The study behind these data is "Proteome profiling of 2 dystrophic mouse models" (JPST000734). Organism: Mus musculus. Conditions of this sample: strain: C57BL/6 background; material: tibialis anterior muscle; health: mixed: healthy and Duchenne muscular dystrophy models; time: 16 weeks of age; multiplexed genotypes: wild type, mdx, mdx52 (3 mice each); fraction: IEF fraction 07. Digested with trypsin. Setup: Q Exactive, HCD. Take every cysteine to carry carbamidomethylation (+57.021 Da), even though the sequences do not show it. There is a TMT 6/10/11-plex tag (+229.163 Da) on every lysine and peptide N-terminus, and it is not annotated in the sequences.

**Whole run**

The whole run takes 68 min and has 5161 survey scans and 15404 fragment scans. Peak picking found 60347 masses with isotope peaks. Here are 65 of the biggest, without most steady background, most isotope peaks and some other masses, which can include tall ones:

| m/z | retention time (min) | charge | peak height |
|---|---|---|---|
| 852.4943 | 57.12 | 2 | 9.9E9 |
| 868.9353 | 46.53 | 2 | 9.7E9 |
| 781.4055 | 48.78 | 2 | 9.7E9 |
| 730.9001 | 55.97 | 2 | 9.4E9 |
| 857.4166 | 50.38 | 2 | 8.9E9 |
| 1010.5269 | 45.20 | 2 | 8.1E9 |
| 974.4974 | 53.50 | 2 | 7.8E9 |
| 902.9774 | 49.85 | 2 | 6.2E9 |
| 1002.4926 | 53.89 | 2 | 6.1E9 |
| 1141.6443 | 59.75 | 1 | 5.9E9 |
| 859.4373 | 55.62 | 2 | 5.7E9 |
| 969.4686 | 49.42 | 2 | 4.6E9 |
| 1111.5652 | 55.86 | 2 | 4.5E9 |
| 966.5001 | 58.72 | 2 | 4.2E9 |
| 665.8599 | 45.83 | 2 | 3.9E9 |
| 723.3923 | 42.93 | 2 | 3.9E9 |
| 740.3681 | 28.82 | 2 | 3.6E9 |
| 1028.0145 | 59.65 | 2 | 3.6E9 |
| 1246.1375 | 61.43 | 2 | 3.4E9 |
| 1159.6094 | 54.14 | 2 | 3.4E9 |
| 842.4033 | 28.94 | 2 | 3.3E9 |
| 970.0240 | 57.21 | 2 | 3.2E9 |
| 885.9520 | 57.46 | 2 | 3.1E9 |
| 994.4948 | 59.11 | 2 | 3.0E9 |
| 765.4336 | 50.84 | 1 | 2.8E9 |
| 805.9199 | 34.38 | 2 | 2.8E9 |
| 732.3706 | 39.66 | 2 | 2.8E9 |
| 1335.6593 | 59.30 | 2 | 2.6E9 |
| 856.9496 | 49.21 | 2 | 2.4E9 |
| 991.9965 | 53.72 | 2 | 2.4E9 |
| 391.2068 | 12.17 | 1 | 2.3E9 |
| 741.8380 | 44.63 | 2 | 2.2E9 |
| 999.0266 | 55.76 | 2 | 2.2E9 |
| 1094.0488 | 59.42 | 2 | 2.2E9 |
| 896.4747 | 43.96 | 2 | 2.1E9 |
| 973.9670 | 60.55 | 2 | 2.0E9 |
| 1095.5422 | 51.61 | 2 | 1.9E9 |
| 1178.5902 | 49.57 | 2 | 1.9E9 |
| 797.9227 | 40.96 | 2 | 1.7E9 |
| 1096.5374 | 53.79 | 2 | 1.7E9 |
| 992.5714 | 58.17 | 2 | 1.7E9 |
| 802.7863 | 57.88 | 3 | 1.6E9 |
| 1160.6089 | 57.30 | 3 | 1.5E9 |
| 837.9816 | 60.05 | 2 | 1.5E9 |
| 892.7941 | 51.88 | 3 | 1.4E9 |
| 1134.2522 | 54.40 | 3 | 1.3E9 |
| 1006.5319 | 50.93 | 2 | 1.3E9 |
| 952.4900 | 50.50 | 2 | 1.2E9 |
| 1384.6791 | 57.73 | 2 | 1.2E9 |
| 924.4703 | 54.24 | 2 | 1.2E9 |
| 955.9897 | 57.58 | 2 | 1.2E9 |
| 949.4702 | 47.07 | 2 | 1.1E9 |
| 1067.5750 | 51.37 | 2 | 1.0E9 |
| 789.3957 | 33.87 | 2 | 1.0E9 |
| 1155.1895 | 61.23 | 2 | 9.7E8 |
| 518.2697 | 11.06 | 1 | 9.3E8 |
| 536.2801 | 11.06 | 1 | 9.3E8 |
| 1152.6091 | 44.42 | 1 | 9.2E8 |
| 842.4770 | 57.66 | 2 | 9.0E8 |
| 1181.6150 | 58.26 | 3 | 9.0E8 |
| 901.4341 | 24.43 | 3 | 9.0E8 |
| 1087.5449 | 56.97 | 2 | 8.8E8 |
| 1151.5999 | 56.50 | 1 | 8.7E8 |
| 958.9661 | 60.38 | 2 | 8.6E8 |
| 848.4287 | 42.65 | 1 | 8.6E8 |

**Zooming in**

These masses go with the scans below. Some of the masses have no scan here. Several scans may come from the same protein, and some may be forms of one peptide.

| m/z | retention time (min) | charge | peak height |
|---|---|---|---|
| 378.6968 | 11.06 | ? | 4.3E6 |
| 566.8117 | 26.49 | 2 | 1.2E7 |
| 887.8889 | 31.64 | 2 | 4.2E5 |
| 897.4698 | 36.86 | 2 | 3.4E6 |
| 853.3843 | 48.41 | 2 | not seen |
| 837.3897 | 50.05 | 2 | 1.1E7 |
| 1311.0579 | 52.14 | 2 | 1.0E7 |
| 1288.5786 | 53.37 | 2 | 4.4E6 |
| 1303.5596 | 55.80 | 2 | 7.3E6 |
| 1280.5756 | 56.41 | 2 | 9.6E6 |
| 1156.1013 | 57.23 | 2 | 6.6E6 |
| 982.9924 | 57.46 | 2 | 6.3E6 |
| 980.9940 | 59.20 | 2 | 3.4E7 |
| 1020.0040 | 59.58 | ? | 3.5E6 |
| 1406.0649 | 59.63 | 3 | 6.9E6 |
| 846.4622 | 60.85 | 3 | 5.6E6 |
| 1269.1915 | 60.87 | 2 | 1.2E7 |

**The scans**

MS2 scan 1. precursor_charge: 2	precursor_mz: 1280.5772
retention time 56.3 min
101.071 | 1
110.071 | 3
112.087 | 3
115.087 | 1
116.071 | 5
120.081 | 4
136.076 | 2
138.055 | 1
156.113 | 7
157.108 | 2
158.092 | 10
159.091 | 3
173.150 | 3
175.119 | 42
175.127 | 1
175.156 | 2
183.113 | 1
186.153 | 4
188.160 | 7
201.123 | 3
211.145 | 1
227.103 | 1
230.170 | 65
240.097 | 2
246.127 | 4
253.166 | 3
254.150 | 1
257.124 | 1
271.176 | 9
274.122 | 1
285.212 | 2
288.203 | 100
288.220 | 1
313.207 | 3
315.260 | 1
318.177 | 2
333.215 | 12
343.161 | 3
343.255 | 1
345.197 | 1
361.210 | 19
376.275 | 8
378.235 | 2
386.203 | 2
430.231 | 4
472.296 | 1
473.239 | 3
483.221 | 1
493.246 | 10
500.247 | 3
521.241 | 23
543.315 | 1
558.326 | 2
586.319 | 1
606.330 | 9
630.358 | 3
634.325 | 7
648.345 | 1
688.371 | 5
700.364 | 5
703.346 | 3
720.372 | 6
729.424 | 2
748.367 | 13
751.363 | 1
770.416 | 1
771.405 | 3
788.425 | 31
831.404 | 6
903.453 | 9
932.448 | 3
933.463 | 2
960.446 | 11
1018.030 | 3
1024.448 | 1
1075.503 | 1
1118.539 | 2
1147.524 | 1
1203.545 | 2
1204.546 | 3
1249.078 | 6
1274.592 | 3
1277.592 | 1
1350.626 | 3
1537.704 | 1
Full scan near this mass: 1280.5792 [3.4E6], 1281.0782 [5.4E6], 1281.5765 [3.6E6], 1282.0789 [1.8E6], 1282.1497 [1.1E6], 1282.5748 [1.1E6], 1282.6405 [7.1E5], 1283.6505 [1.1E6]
Candidate: MCINM[+15.9949]EWGAFGDDGTLNDIR, 99%
From: Hexokinase-2 (Hk2, O08528)
Peak identities: {"immonium R-NH3": 112.09, "immonium F": 120.08, "y1-H2O": 157.11, "y1-NH3": 158.09, "immonium W": 159.09, "y1": 175.12, "whole tag": 230.17, "int(CI-CO)": 246.13, "y2-NH3": 271.18, "int(CI)": 274.12, "y2": 288.20, "a1": 333.22, "int(LND)": 343.16, "b1": 361.21, "y3-NH3": 386.20, "a2": 493.25, "y4-NH3": 500.25, "b2": 521.24, "a3": 606.33, "y5": 630.36, "b3": 634.33, "a4": 720.37, "b4": 748.37, "y7-H2O": 770.42, "y7-NH3": 771.41, "y7": 788.43, "b5-CH4SO": 831.40, "y8": 903.45, "b6-CH4SO": 960.45, "b6": 1024.45, "y10": 1075.50, "b8-CH4SO": 1203.55, "b8-CH4SO M+1": 1204.55, "b9-CH4SO": 1274.59, "y13": 1350.63}

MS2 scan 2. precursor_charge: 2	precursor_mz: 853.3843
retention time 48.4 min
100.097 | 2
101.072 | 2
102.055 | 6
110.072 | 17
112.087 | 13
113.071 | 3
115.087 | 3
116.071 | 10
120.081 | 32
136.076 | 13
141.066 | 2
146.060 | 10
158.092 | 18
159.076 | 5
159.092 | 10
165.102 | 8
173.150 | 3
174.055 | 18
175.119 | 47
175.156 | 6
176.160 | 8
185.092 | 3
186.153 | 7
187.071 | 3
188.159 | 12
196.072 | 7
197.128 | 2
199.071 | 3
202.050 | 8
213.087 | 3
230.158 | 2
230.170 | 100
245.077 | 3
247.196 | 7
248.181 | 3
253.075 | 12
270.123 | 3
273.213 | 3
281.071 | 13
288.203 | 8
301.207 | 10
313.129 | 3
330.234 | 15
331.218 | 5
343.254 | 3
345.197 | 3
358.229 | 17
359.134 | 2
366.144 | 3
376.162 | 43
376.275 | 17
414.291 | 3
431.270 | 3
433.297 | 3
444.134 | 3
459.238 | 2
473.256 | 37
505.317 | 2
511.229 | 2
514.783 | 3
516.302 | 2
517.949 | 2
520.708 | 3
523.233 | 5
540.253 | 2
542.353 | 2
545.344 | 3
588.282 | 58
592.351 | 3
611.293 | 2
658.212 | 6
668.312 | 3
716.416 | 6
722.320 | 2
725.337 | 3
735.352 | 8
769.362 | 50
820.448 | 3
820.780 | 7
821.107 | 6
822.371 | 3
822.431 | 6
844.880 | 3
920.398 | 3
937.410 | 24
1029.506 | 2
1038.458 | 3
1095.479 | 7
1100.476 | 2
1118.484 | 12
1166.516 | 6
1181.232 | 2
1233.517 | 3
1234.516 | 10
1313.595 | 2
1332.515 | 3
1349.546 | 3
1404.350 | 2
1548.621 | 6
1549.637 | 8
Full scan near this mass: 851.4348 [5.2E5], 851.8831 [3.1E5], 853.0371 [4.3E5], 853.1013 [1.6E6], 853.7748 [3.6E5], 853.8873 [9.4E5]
Candidate: QDDFSDTGAFW[+31.9898]R, 90%
From: Angiotensin-converting enzyme (Ace, P09470)
Peak identities: {"immonium Q": 101.07, "immonium R-NH3": 112.09, "immonium F": 120.08, "int(TG-H2O)": 141.07, "y1-NH3": 158.09, "int(TG)": 159.08, "immonium W": 159.09, "y1": 175.12, "whole tag": 230.17, "a1": 330.23, "b1": 358.23, "int(FW[+31.9898])": 366.14, "y2-NH3": 376.16, "b2": 473.26, "y3-NH3": 523.23, "y3": 540.25, "b3": 588.28, "y4": 611.29, "y5": 668.31, "b4": 735.35, "y6": 769.36, "precursor-NH3++": 844.88, "b6": 937.41, "b7": 1038.46, "b8": 1095.48, "y9-H2O": 1100.48, "y9": 1118.48, "b9": 1166.52, "y10": 1233.52, "b10": 1313.60}

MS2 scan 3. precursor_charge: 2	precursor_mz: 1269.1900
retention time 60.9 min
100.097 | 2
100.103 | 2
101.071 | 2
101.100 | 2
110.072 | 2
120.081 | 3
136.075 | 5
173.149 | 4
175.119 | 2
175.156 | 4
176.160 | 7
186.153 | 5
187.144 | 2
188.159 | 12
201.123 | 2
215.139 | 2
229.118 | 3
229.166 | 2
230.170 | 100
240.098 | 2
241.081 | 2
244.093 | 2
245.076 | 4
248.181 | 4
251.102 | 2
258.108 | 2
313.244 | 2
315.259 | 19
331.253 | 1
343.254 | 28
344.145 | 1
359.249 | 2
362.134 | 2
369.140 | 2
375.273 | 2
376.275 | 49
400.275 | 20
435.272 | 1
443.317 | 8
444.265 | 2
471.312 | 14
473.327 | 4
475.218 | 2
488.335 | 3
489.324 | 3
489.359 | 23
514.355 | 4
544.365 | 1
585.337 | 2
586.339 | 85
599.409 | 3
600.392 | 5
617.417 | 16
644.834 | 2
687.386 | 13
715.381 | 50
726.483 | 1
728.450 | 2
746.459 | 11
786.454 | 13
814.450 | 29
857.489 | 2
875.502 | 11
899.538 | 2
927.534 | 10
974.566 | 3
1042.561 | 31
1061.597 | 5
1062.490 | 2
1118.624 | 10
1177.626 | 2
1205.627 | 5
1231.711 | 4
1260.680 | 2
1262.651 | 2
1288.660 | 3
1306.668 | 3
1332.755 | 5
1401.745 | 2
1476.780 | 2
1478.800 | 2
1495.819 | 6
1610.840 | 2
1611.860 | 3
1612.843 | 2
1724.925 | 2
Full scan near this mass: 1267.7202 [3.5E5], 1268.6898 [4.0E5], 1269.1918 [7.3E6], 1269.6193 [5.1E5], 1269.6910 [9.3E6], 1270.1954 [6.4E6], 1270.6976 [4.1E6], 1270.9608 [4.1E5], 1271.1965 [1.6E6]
Candidate: LGADEVIDYTLGSVEEQLK, 99%
From: NAD(P)H oxidoreductase RTN4IP1, mitochondrial (Rtn4ip1, Q924D0)
Peak identities: {"immonium Q": 101.07, "immonium Y": 136.08, "int(TL-CO)": 187.14, "int(EV-CO)": 201.12, "int(TL)": 215.14, "int(EV)": 229.12, "whole tag": 230.17, "int(EQ-H2O)": 240.10, "int(GAD)": 244.09, "int(DE)": 245.08, "int(EQ)": 258.11, "a1": 315.26, "b1": 343.25, "int(DEV)": 344.15, "y1-NH3": 359.25, "y1": 376.28, "b2": 400.28, "a3": 443.32, "b3": 471.31, "y2": 489.36, "b4": 586.34, "y3-H2O": 599.41, "y3-NH3": 600.39, "y3": 617.42, "a5": 687.39, "b5": 715.38, "y4-H2O": 728.45, "y4": 746.46, "a6": 786.45, "b6": 814.45, "y5-H2O": 857.49, "y5": 875.50, "a7": 899.54, "b7": 927.53, "y6": 974.57, "b8": 1042.56, "y7": 1061.60, "y8": 1118.62, "a9": 1177.63, "b9": 1205.63, "y9": 1231.71, "precursor-NH3++": 1260.68, "b10-H2O": 1288.66, "b10": 1306.67, "y10": 1332.76, "b11-H2O": 1401.75, "b12": 1476.78, "y11-NH3": 1478.80, "y11": 1495.82, "y12": 1610.84}

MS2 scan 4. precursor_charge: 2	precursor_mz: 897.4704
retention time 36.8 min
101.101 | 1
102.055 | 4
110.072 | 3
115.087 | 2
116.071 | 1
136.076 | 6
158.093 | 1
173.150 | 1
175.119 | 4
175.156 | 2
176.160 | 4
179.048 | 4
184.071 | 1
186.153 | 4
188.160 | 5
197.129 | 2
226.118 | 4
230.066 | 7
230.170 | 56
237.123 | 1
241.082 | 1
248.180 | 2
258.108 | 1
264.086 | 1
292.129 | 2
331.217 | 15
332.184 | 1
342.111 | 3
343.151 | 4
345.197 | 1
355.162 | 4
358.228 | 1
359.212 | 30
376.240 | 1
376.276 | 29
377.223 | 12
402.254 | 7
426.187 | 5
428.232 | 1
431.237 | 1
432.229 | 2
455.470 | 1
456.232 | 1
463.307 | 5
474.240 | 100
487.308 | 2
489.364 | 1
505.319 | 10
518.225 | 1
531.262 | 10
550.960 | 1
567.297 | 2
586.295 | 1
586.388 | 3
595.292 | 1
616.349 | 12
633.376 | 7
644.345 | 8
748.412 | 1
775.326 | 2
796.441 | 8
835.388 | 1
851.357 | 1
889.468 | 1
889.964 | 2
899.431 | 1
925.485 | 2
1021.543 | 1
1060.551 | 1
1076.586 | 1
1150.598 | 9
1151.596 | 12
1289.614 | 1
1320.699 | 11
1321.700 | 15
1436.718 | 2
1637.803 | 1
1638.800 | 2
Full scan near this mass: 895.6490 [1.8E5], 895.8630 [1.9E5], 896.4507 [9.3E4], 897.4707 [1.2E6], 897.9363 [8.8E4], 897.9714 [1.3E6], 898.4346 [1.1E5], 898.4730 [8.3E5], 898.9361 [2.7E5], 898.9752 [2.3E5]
Candidate: EN[+0.9840]GLPQEYQEK, 99%
From: Gamma-glutamylcyclotransferase (Ggct, Q9D7X8)
Peak identities: {"immonium E": 102.06, "immonium Y": 136.08, "int(PQ)": 226.12, "whole tag": 230.17, "int(QE)": 258.11, "int(YQ)": 292.13, "a1": 331.22, "int(PQE)": 355.16, "b1": 359.21, "y1": 376.28, "b2-H2O": 456.23, "b2": 474.24, "y2-H2O": 487.31, "y2": 505.32, "int(PQEY)": 518.23, "b3": 531.26, "y3-NH3": 616.35, "y3": 633.38, "b4": 644.35, "int(PQEYQE)": 775.33, "y4": 796.44, "y5": 925.49, "y7": 1150.60, "y7 M+1": 1151.60, "b9": 1289.61, "y9": 1320.70, "y9 M+1": 1321.70}

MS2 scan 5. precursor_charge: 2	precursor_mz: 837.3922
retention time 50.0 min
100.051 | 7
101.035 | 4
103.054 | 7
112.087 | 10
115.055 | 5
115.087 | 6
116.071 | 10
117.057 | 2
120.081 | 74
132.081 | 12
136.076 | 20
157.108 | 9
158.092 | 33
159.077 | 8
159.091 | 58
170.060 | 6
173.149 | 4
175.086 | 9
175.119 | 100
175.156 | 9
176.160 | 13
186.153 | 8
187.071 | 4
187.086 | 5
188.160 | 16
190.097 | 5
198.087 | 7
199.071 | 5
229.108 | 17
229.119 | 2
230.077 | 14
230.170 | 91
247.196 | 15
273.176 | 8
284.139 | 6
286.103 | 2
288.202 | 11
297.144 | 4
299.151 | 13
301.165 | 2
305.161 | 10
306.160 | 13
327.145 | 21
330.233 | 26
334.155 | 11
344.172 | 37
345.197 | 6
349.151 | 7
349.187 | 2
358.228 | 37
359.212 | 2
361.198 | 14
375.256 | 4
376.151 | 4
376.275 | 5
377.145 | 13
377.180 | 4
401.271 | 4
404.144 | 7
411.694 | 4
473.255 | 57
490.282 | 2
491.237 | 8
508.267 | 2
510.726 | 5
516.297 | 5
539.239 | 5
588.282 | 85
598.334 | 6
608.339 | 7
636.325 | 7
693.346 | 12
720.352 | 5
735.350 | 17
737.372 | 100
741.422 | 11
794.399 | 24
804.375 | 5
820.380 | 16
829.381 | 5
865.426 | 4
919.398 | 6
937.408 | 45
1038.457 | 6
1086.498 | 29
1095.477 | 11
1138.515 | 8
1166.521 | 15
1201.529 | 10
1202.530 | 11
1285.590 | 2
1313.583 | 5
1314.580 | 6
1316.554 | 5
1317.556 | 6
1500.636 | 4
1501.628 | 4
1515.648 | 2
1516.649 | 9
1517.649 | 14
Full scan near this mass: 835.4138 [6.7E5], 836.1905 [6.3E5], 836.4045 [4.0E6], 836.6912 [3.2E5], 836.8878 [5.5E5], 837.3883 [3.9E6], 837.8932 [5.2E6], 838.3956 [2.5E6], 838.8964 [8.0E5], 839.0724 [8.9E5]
Against scan 2, the neutral mass is about 31.98 Da lighter. Shared peaks include scan 2's b3, b4, b6, b7, b8, b9, b10 and y1. Moved by the same mass: scan 2's y3 to 508.27, y5 to 636.33, y6 to 737.37, y9 to 1086.50, y10 to 1201.53.
Candidate: QDDFSDTGAFWR, 99%
From: Angiotensin-converting enzyme (Ace, P09470)
Peak identities: {"immonium R-NH3": 112.09, "immonium F": 120.08, "y1-H2O": 157.11, "y1-NH3": 158.09, "int(TG)": 159.08, "immonium W": 159.09, "y1": 175.12, "whole tag": 230.17, "int(FW-CO)": 306.16, "a1": 330.23, "int(FW)": 334.16, "y2-NH3": 344.17, "b1": 358.23, "y2": 361.20, "int(TGAF)": 377.18, "b2": 473.26, "y3-NH3": 491.24, "y3": 508.27, "b3": 588.28, "y5": 636.33, "y6-NH3": 720.35, "b4": 735.35, "y6": 737.37, "b5-H2O": 804.38, "b6-H2O": 919.40, "b6": 937.41, "b7": 1038.46, "y9": 1086.50, "b8": 1095.48, "a9": 1138.52, "b9": 1166.52, "y10": 1201.53, "y10 M+1": 1202.53, "a10": 1285.59, "b10": 1313.58, "b10 M+1": 1314.58, "y11": 1316.55, "y11 M+1": 1317.56}

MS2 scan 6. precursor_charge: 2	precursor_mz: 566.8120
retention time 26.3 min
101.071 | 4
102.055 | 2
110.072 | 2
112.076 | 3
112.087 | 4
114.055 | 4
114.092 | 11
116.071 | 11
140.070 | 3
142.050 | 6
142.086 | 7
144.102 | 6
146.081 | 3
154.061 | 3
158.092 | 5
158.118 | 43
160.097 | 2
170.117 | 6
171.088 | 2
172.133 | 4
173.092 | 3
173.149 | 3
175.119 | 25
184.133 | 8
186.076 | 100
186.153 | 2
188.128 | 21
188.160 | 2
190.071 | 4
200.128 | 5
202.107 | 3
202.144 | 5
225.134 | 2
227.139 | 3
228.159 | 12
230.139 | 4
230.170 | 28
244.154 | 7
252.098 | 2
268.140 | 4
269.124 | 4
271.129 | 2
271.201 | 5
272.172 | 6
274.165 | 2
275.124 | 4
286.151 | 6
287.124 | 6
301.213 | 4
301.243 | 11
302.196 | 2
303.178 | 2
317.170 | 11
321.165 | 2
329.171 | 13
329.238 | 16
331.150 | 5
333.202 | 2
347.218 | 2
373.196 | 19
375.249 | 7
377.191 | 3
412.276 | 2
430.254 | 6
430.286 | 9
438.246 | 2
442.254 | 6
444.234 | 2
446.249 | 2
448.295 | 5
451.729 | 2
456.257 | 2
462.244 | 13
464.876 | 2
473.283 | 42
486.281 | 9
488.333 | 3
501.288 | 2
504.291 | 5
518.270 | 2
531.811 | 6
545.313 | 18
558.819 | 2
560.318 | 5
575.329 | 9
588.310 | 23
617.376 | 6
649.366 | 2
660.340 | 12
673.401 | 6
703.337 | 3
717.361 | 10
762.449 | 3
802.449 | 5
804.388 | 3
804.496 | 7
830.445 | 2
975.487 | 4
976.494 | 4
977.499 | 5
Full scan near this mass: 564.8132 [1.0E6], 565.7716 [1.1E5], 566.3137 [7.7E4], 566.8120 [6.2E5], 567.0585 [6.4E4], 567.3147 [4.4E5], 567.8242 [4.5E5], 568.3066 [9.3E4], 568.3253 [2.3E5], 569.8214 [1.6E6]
Candidate: VTDN[+0.9840]GLQR, 99%
From: Hexokinase-2 (Hk2, O08528)
Peak identities: {"immonium Q": 101.07, "immonium R-NH3": 112.09, "y1-NH3": 158.09, "y1": 175.12, "whole tag": 230.17, "y2-NH3": 286.15, "a1": 301.24, "y2": 303.18, "b1": 329.24, "b2-H2O": 412.28, "b2": 430.29, "y4-NH3": 456.26, "y4": 473.28, "b3": 545.31, "y5": 588.31, "b4": 660.34, "y6": 703.34, "b5": 717.36, "a6": 802.45, "y7": 804.39, "b6": 830.45}

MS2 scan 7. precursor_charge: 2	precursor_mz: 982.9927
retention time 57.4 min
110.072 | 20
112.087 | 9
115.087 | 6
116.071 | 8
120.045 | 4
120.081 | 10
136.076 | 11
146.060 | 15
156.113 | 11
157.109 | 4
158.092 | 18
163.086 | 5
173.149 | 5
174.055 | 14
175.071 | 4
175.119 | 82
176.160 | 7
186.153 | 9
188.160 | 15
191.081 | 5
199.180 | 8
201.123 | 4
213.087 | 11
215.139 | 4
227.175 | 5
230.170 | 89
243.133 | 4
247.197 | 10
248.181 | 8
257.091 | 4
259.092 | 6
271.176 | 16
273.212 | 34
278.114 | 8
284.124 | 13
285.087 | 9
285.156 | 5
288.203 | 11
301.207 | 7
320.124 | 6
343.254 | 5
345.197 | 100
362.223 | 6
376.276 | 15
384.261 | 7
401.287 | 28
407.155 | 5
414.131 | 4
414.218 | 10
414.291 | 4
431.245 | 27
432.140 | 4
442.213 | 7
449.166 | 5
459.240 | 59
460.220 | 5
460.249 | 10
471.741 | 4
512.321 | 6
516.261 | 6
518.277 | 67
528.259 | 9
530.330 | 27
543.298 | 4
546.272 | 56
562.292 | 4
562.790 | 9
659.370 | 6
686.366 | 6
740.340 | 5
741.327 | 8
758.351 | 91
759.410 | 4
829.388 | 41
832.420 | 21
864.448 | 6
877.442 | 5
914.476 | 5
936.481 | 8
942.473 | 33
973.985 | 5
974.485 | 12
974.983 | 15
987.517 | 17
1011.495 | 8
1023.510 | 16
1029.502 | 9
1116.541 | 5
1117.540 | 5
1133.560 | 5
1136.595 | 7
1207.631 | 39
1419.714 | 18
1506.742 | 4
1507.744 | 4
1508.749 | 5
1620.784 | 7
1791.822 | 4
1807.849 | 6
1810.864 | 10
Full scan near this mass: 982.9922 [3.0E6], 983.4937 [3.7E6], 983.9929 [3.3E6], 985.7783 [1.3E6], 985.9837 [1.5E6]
Candidate: DNSPDALSSW[+3.9949]EELLR, 90%
From: Pre-B-cell leukemia transcription factor-interacting protein 1 (Pbxip1, Q3TVI8)
Peak identities: {"immonium R-NH3": 112.09, "y1-H2O": 157.11, "y1-NH3": 158.09, "int(SS)": 175.07, "y1": 175.12, "int(LL-CO)": 199.18, "int(LS)": 201.12, "int(PD)": 213.09, "int(EL-CO)": 215.14, "int(LL)": 227.18, "whole tag": 230.17, "int(EL)": 243.13, "int(EE)": 259.09, "y2-NH3": 271.18, "int(SW[+3.9949])": 278.11, "int(PDA)": 284.12, "y2": 288.20, "int(W[+3.9949]E)": 320.12, "b1": 345.20, "y3-NH3": 384.26, "y3": 401.29, "int(SW[+3.9949]E)": 407.16, "a2": 431.25, "b2-NH3": 442.21, "int(W[+3.9949]EE)": 449.17, "b2": 459.24, "y4-H2O": 512.32, "a3": 518.28, "b3-H2O": 528.26, "y4": 530.33, "b3": 546.27, "y5": 659.37, "b5-H2O": 740.34, "b5-NH3": 741.33, "b5": 758.35, "b6": 829.39, "y6-NH3": 832.42, "a7": 914.48, "y7": 936.48, "b7": 942.47, "precursor-H2O++": 973.99, "precursor-NH3++": 974.49, "precursor-NH3++ M+1": 974.98, "b8-H2O": 1011.50, "y8": 1023.51, "b8": 1029.50, "b9": 1116.54, "b9 M+1": 1117.54, "y9": 1136.60, "y10": 1207.63, "y12": 1419.71, "y13": 1506.74, "y13 M+1": 1507.74, "y13 M+2": 1508.75, "y14": 1620.78}

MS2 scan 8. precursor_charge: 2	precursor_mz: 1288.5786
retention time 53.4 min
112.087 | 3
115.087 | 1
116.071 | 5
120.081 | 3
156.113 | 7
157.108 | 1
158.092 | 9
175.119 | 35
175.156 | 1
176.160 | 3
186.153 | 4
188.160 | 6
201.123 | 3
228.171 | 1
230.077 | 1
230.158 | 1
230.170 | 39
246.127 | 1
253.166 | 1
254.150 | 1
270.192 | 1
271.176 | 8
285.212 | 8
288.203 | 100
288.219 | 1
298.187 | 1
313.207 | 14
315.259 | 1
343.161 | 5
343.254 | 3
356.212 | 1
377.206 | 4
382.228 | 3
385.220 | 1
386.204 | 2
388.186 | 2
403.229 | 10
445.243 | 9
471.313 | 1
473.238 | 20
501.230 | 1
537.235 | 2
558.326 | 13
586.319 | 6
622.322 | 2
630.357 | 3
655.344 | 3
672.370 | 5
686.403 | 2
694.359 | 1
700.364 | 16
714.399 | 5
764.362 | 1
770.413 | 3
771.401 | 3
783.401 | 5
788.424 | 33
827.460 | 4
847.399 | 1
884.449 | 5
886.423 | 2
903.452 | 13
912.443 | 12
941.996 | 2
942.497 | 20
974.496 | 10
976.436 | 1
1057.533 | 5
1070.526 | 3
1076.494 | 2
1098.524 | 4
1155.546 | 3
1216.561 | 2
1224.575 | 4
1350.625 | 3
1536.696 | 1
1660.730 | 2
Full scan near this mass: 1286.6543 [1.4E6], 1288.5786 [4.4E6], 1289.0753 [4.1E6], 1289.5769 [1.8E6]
Relative to scan 1, the neutral mass is about 16.00 Da heavier. Shared peaks include scan 1's y1, y2, y5, y7, y8 and y13. Shifted by that mass: that scan's b1 to 377.21, b2 to 537.24, b4 to 764.36.
Candidate: M[+15.9949]CINM[+15.9949]EWGAFGDDGTLNDIR, 99%
From: Hexokinase-2 (Hk2, O08528)
Peak identities: {"immonium R-NH3": 112.09, "immonium F": 120.08, "y1-H2O": 157.11, "y1-NH3": 158.09, "y1": 175.12, "int(ND)": 230.08, "whole tag": 230.17, "y2-H2O": 270.19, "y2-NH3": 271.18, "y2": 288.20, "int(LND)": 343.16, "b1": 377.21, "y3-H2O": 385.22, "y3-NH3": 386.20, "y3": 403.23, "b2-CH4SO": 473.24, "b2": 537.24, "b3-CH4SO": 586.32, "a3": 622.32, "y5": 630.36, "b4-CH4SO": 700.36, "b4": 764.36, "y7-H2O": 770.41, "y7-NH3": 771.40, "y7": 788.42, "b5-CH4SO": 847.40, "y8-NH3": 886.42, "y8": 903.45, "b6-CH4SO": 976.44, "y13": 1350.63, "y14": 1536.70}

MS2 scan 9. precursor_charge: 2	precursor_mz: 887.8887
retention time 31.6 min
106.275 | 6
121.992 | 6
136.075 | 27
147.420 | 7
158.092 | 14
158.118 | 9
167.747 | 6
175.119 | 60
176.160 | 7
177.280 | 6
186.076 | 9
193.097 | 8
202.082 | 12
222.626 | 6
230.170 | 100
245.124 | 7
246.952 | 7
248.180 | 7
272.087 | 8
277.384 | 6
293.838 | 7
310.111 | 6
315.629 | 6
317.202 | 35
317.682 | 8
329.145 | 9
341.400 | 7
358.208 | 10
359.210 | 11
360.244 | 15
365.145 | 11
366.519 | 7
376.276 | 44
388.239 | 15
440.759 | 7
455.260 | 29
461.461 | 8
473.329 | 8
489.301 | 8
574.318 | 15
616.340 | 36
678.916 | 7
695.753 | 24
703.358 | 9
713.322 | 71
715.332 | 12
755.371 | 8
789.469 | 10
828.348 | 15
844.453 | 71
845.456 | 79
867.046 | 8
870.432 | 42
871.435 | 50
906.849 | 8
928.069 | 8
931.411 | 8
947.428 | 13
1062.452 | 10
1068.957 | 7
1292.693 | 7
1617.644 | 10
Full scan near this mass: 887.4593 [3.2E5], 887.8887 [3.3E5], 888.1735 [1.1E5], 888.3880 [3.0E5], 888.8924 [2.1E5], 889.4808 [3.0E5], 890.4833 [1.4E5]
Candidate: SAWEEDDSGYGSSR, 99%
From: Pre-mRNA-splicing factor ATP-dependent RNA helicase PRP16 (Dhx38, Q80X98)
Peak identities: {"immonium Y": 136.08, "y1-NH3": 158.09, "y1": 175.12, "whole tag": 230.17, "y2-NH3": 245.12, "b1": 317.20, "a2": 360.24, "int(SGYG)": 365.15, "b2": 388.24, "b3": 574.32, "b4": 703.36, "y7": 713.32, "y8": 828.35, "b6": 947.43, "b7": 1062.45}

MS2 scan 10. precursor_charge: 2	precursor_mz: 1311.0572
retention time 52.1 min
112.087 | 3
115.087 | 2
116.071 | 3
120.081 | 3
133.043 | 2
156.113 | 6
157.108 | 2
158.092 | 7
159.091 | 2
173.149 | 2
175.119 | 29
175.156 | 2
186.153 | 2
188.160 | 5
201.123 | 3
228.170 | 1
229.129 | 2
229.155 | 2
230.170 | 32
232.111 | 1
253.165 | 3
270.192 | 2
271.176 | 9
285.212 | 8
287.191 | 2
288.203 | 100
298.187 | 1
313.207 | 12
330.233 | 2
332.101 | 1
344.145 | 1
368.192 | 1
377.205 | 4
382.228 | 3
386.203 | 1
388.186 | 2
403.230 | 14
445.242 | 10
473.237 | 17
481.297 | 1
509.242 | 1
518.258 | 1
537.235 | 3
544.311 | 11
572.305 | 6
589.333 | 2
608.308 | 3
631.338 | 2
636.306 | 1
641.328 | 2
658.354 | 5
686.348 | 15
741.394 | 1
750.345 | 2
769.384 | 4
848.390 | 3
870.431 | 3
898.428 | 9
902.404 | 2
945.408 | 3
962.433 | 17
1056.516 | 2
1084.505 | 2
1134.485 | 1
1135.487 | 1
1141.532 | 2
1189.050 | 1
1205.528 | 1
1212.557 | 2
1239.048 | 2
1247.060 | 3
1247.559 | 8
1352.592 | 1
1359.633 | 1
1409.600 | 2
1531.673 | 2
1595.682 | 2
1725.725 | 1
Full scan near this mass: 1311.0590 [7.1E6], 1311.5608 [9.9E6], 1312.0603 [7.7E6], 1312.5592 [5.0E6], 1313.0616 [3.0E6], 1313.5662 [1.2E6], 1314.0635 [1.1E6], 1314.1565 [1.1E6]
Candidate: M[+15.9949]CVNM[+15.9949]EWGAFGDNGCLDDLR, 99%
From: Hexokinase-2 (Hk2, O08528)
Peak identities: {"immonium R-NH3": 112.09, "immonium F": 120.08, "immonium C(cam)": 133.04, "y1-H2O": 157.11, "y1-NH3": 158.09, "immonium W": 159.09, "y1": 175.12, "whole tag": 230.17, "y2-H2O": 270.19, "y2-NH3": 271.18, "y2": 288.20, "int(NGC)": 332.10, "int(LDD)": 344.15, "b1": 377.21, "y3-NH3": 386.20, "y3": 403.23, "b2-CH4SO": 473.24, "a2": 509.24, "y4": 518.26, "b2": 537.24, "b3-CH4SO": 572.31, "a3": 608.31, "y5": 631.34, "b3": 636.31, "b4-CH4SO": 686.35, "b4": 750.35, "y7": 848.39, "y8-NH3": 945.41, "y8": 962.43, "y10": 1134.49, "y10 M+1": 1135.49, "b8-CH4SO": 1205.53, "y12": 1352.59, "y13": 1409.60, "y14": 1595.68}

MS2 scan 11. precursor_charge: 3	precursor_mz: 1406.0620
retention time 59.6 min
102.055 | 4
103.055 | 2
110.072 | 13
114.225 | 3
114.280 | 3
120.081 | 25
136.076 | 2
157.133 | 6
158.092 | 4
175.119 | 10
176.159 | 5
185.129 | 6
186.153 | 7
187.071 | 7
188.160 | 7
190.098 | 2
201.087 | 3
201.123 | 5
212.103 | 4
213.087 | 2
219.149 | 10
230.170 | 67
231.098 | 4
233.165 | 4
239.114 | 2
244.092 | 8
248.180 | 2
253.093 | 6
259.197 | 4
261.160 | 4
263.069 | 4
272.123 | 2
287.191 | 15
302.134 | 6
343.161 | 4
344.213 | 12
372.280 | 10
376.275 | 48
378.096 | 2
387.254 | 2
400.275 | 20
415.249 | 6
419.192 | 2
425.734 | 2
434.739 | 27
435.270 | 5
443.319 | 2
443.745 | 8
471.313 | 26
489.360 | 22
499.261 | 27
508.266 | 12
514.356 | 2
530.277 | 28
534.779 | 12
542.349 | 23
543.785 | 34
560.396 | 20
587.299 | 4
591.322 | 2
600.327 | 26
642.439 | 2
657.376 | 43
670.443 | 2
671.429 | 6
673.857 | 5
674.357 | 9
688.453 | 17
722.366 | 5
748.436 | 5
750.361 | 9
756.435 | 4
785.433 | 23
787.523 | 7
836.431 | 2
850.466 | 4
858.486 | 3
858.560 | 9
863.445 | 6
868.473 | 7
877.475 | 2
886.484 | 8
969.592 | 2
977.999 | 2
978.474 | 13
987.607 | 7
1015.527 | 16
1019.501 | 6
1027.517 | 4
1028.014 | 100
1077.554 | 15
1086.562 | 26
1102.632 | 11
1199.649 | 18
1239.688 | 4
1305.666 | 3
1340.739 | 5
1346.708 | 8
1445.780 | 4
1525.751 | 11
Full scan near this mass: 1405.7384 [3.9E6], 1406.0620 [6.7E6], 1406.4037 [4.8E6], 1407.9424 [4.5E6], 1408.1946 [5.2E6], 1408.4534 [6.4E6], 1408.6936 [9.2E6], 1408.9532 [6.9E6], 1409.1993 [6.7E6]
Candidate: GLAADQTEALFVGDAILSVN[+0.9840]GEDLSSATHDEAVQALK via the M+1 peak, 85%
From: Alpha-1-syntrophin (Snta1, Q61234)
Peak identities: {"immonium E": 102.06, "immonium H": 110.07, "immonium F": 120.08, "int(LA-CO)": 157.13, "int(LA)": 185.13, "int(AD)": 187.07, "int(EA)": 201.09, "int(LS)": 201.12, "int(TE-H2O)": 213.09, "whole tag": 230.17, "int(TE)": 231.10, "int(LF-CO)": 233.17, "int(TH)": 239.11, "int(DQ)": 244.09, "int(HD)": 253.09, "a1": 259.20, "int(LF)": 261.16, "int(VGD)": 272.12, "b1": 287.19, "int(TEA)": 302.13, "int(VGDA)": 343.16, "a2": 372.28, "y1": 376.28, "b2": 400.28, "int(FVGD)": 419.19, "a3": 443.32, "b3": 471.31, "y2": 489.36, "a4": 514.36, "b4": 542.35, "y3": 560.40, "b5": 657.38, "y4-H2O": 670.44, "y4-NH3": 671.43, "y4": 688.45, "b6": 785.43, "y5": 787.52, "a7": 858.49, "y6": 858.56, "b7-H2O": 868.47, "b7": 886.48, "y7-H2O": 969.59, "y7": 987.61, "b8": 1015.53, "b9": 1086.56, "y8": 1102.63, "b10": 1199.65, "y9": 1239.69, "y10": 1340.74, "b11": 1346.71, "b12": 1445.78}

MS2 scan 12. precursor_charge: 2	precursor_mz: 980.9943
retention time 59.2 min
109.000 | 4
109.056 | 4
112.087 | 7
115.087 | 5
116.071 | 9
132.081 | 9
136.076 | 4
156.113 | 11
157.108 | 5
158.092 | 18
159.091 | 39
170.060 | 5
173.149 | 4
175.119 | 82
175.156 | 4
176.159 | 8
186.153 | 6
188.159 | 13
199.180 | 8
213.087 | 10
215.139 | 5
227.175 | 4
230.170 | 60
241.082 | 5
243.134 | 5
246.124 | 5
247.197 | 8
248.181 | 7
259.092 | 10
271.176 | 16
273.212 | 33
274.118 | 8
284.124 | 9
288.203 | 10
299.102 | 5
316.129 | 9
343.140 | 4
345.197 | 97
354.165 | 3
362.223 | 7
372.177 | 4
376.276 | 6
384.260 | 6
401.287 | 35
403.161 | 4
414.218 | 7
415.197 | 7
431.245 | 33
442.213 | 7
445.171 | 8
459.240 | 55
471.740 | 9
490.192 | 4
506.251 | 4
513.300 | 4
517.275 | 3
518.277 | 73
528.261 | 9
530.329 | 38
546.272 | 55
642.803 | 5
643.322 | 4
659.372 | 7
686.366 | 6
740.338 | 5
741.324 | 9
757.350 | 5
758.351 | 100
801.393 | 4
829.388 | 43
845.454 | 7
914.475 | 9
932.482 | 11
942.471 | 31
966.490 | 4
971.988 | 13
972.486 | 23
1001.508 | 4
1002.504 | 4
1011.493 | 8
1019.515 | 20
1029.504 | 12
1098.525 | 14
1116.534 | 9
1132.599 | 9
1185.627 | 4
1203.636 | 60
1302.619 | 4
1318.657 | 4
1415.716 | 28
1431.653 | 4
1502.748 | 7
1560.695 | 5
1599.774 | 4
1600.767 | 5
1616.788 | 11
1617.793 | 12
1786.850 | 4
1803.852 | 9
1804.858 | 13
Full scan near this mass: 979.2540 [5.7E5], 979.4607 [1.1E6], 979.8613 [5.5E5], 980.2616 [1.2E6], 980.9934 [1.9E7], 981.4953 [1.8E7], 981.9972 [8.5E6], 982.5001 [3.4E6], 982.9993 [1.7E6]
Relative to scan 7, this peptide measures about 4.00 Da lighter. Recurring here: that scan's b7, b8, b9, y1, y2, y3, y4 and y5. Moved by the same mass: scan 7's y7 to 932.48, y8 to 1019.52, y9 to 1132.60, y10 to 1203.64, y12 to 1415.72.
Candidate: DNSPDALSSWEELLR, 99%
From: Pre-B-cell leukemia transcription factor-interacting protein 1 (Pbxip1, Q3TVI8)
Peak identities: {"immonium R-NH3": 112.09, "y1-H2O": 157.11, "y1-NH3": 158.09, "immonium W": 159.09, "y1": 175.12, "int(LL-CO)": 199.18, "int(PD)": 213.09, "int(EL-CO)": 215.14, "int(LL)": 227.18, "whole tag": 230.17, "int(EE-H2O)": 241.08, "int(EL)": 243.13, "int(SW-CO)": 246.12, "int(EE)": 259.09, "y2-NH3": 271.18, "int(SW)": 274.12, "int(PDA)": 284.12, "y2": 288.20, "int(WE)": 316.13, "b1": 345.20, "int(EEL-H2O)": 354.17, "int(EEL)": 372.18, "y3-NH3": 384.26, "y3": 401.29, "int(SWE)": 403.16, "a2": 431.25, "b2-NH3": 442.21, "int(WEE)": 445.17, "b2": 459.24, "int(SSWE)": 490.19, "y4-NH3": 513.30, "a3": 518.28, "b3-H2O": 528.26, "y4": 530.33, "b3": 546.27, "b4": 643.32, "y5": 659.37, "b5-H2O": 740.34, "b5-NH3": 741.32, "b5": 758.35, "a6": 801.39, "b6": 829.39, "y6": 845.45, "y7-H2O": 914.48, "y7": 932.48, "b7": 942.47, "precursor-H2O++": 971.99, "precursor-NH3++": 972.49, "y8-H2O": 1001.51, "y8-H2O M+1": 1002.50, "b8-H2O": 1011.49, "y8": 1019.52, "b8": 1029.50, "b9-H2O": 1098.53, "b9": 1116.53, "y9": 1132.60, "y10-H2O": 1185.63, "y10": 1203.64, "b10": 1302.62, "y11": 1318.66, "y12": 1415.72, "b11": 1431.65, "y13": 1502.75, "b12": 1560.70, "y14-NH3": 1599.77, "y14-NH3 M+1": 1600.77, "y14": 1616.79, "y14 M+1": 1617.79}

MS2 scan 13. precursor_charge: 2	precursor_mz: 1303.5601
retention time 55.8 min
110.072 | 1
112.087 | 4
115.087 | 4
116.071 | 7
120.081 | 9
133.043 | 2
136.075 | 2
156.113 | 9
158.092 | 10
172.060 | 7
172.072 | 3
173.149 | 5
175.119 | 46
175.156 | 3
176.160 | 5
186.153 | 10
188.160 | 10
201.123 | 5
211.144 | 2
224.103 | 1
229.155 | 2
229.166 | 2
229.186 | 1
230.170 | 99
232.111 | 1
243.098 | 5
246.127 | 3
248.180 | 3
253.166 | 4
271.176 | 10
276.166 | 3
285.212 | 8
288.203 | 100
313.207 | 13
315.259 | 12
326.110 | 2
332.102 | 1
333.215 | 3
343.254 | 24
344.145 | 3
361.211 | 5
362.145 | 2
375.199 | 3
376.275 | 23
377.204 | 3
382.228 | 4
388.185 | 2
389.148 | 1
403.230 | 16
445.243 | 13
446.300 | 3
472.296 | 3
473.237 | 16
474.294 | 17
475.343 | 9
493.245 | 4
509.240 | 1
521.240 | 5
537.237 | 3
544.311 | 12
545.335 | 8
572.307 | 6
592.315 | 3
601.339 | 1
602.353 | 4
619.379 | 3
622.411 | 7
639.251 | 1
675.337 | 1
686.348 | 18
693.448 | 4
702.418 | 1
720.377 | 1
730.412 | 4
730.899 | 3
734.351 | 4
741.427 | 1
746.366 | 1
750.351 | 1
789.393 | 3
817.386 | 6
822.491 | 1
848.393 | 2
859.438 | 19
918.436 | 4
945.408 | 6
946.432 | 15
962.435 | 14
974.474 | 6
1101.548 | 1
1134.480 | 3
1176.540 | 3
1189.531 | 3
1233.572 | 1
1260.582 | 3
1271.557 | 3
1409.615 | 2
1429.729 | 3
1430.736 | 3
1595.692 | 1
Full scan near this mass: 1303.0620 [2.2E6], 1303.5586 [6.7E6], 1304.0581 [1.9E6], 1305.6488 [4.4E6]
Candidate: MCVNM[+15.9949]EWGAFGDNGCLDDLR via the M+1 peak, 95%
From: Hexokinase-2 (Hk2, O08528)
Peak identities: {"immonium R-NH3": 112.09, "immonium F": 120.08, "immonium C(cam)": 133.04, "y1-NH3": 158.09, "y1": 175.12, "whole tag": 230.17, "y2-NH3": 271.18, "y2": 288.20, "int(NGC)": 332.10, "a1": 333.22, "int(LDD)": 344.15, "b1": 361.21, "int(CLD)": 389.15, "y3": 403.23, "a2": 493.25, "b2": 521.24, "a3": 592.32, "b4": 734.35, "b5-CH4SO": 817.39, "y7": 848.39, "y8-NH3": 945.41, "b6-CH4SO": 946.43, "y8": 962.44, "y10": 1134.48, "b8-CH4SO": 1189.53, "y13": 1409.62, "y14": 1595.69}

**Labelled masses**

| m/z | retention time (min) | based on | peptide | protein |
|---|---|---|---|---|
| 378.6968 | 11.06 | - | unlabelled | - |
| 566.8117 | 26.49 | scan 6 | VTDN[+0.9840]GLQR | Hk2 |
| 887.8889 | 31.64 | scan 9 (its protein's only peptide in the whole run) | SAWEEDDSGYGSSR | Dhx38 (rests on one peptide) |
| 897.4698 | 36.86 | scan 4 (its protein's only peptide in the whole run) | EN[+0.9840]GLPQEYQEK | Ggct (rests on one peptide) |
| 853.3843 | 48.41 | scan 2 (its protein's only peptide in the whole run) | QDDFSDTGAFW[+31.9898]R | Ace (rests on one peptide) |
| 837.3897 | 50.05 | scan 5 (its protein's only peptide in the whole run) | QDDFSDTGAFWR | Ace (rests on one peptide) |
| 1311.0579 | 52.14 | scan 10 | M[+15.9949]CVNM[+15.9949]EWGAFGDNGCLDDLR | Hk2 |
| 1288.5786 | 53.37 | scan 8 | M[+15.9949]CINM[+15.9949]EWGAFGDDGTLNDIR | Hk2 |
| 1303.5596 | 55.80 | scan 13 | MCVNM[+15.9949]EWGAFGDNGCLDDLR via the M+1 peak | Hk2 |
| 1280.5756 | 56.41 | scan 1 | MCINM[+15.9949]EWGAFGDDGTLNDIR | Hk2 |
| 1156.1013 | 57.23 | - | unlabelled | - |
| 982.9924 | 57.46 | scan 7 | DNSPDALSSW[+3.9949]EELLR | Pbxip1 |
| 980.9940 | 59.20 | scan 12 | DNSPDALSSWEELLR | Pbxip1 |
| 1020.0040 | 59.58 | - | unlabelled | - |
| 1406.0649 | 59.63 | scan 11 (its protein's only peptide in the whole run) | GLAADQTEALFVGDAILSVN[+0.9840]GEDLSSATHDEAVQALK via the M+1 peak | Snta1 (rests on one peptide) |
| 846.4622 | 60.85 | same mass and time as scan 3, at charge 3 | LGADEVIDYTLGSVEEQLK | Rtn4ip1 |
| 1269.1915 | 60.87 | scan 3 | LGADEVIDYTLGSVEEQLK | Rtn4ip1 |

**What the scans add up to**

- Scans 1, 6, 8, 10 and 13: 3 peptides of Hexokinase-2 (Hk2, O08528). These scans cover residues 97-104, 255-274 and 703-722 of its 917 residues.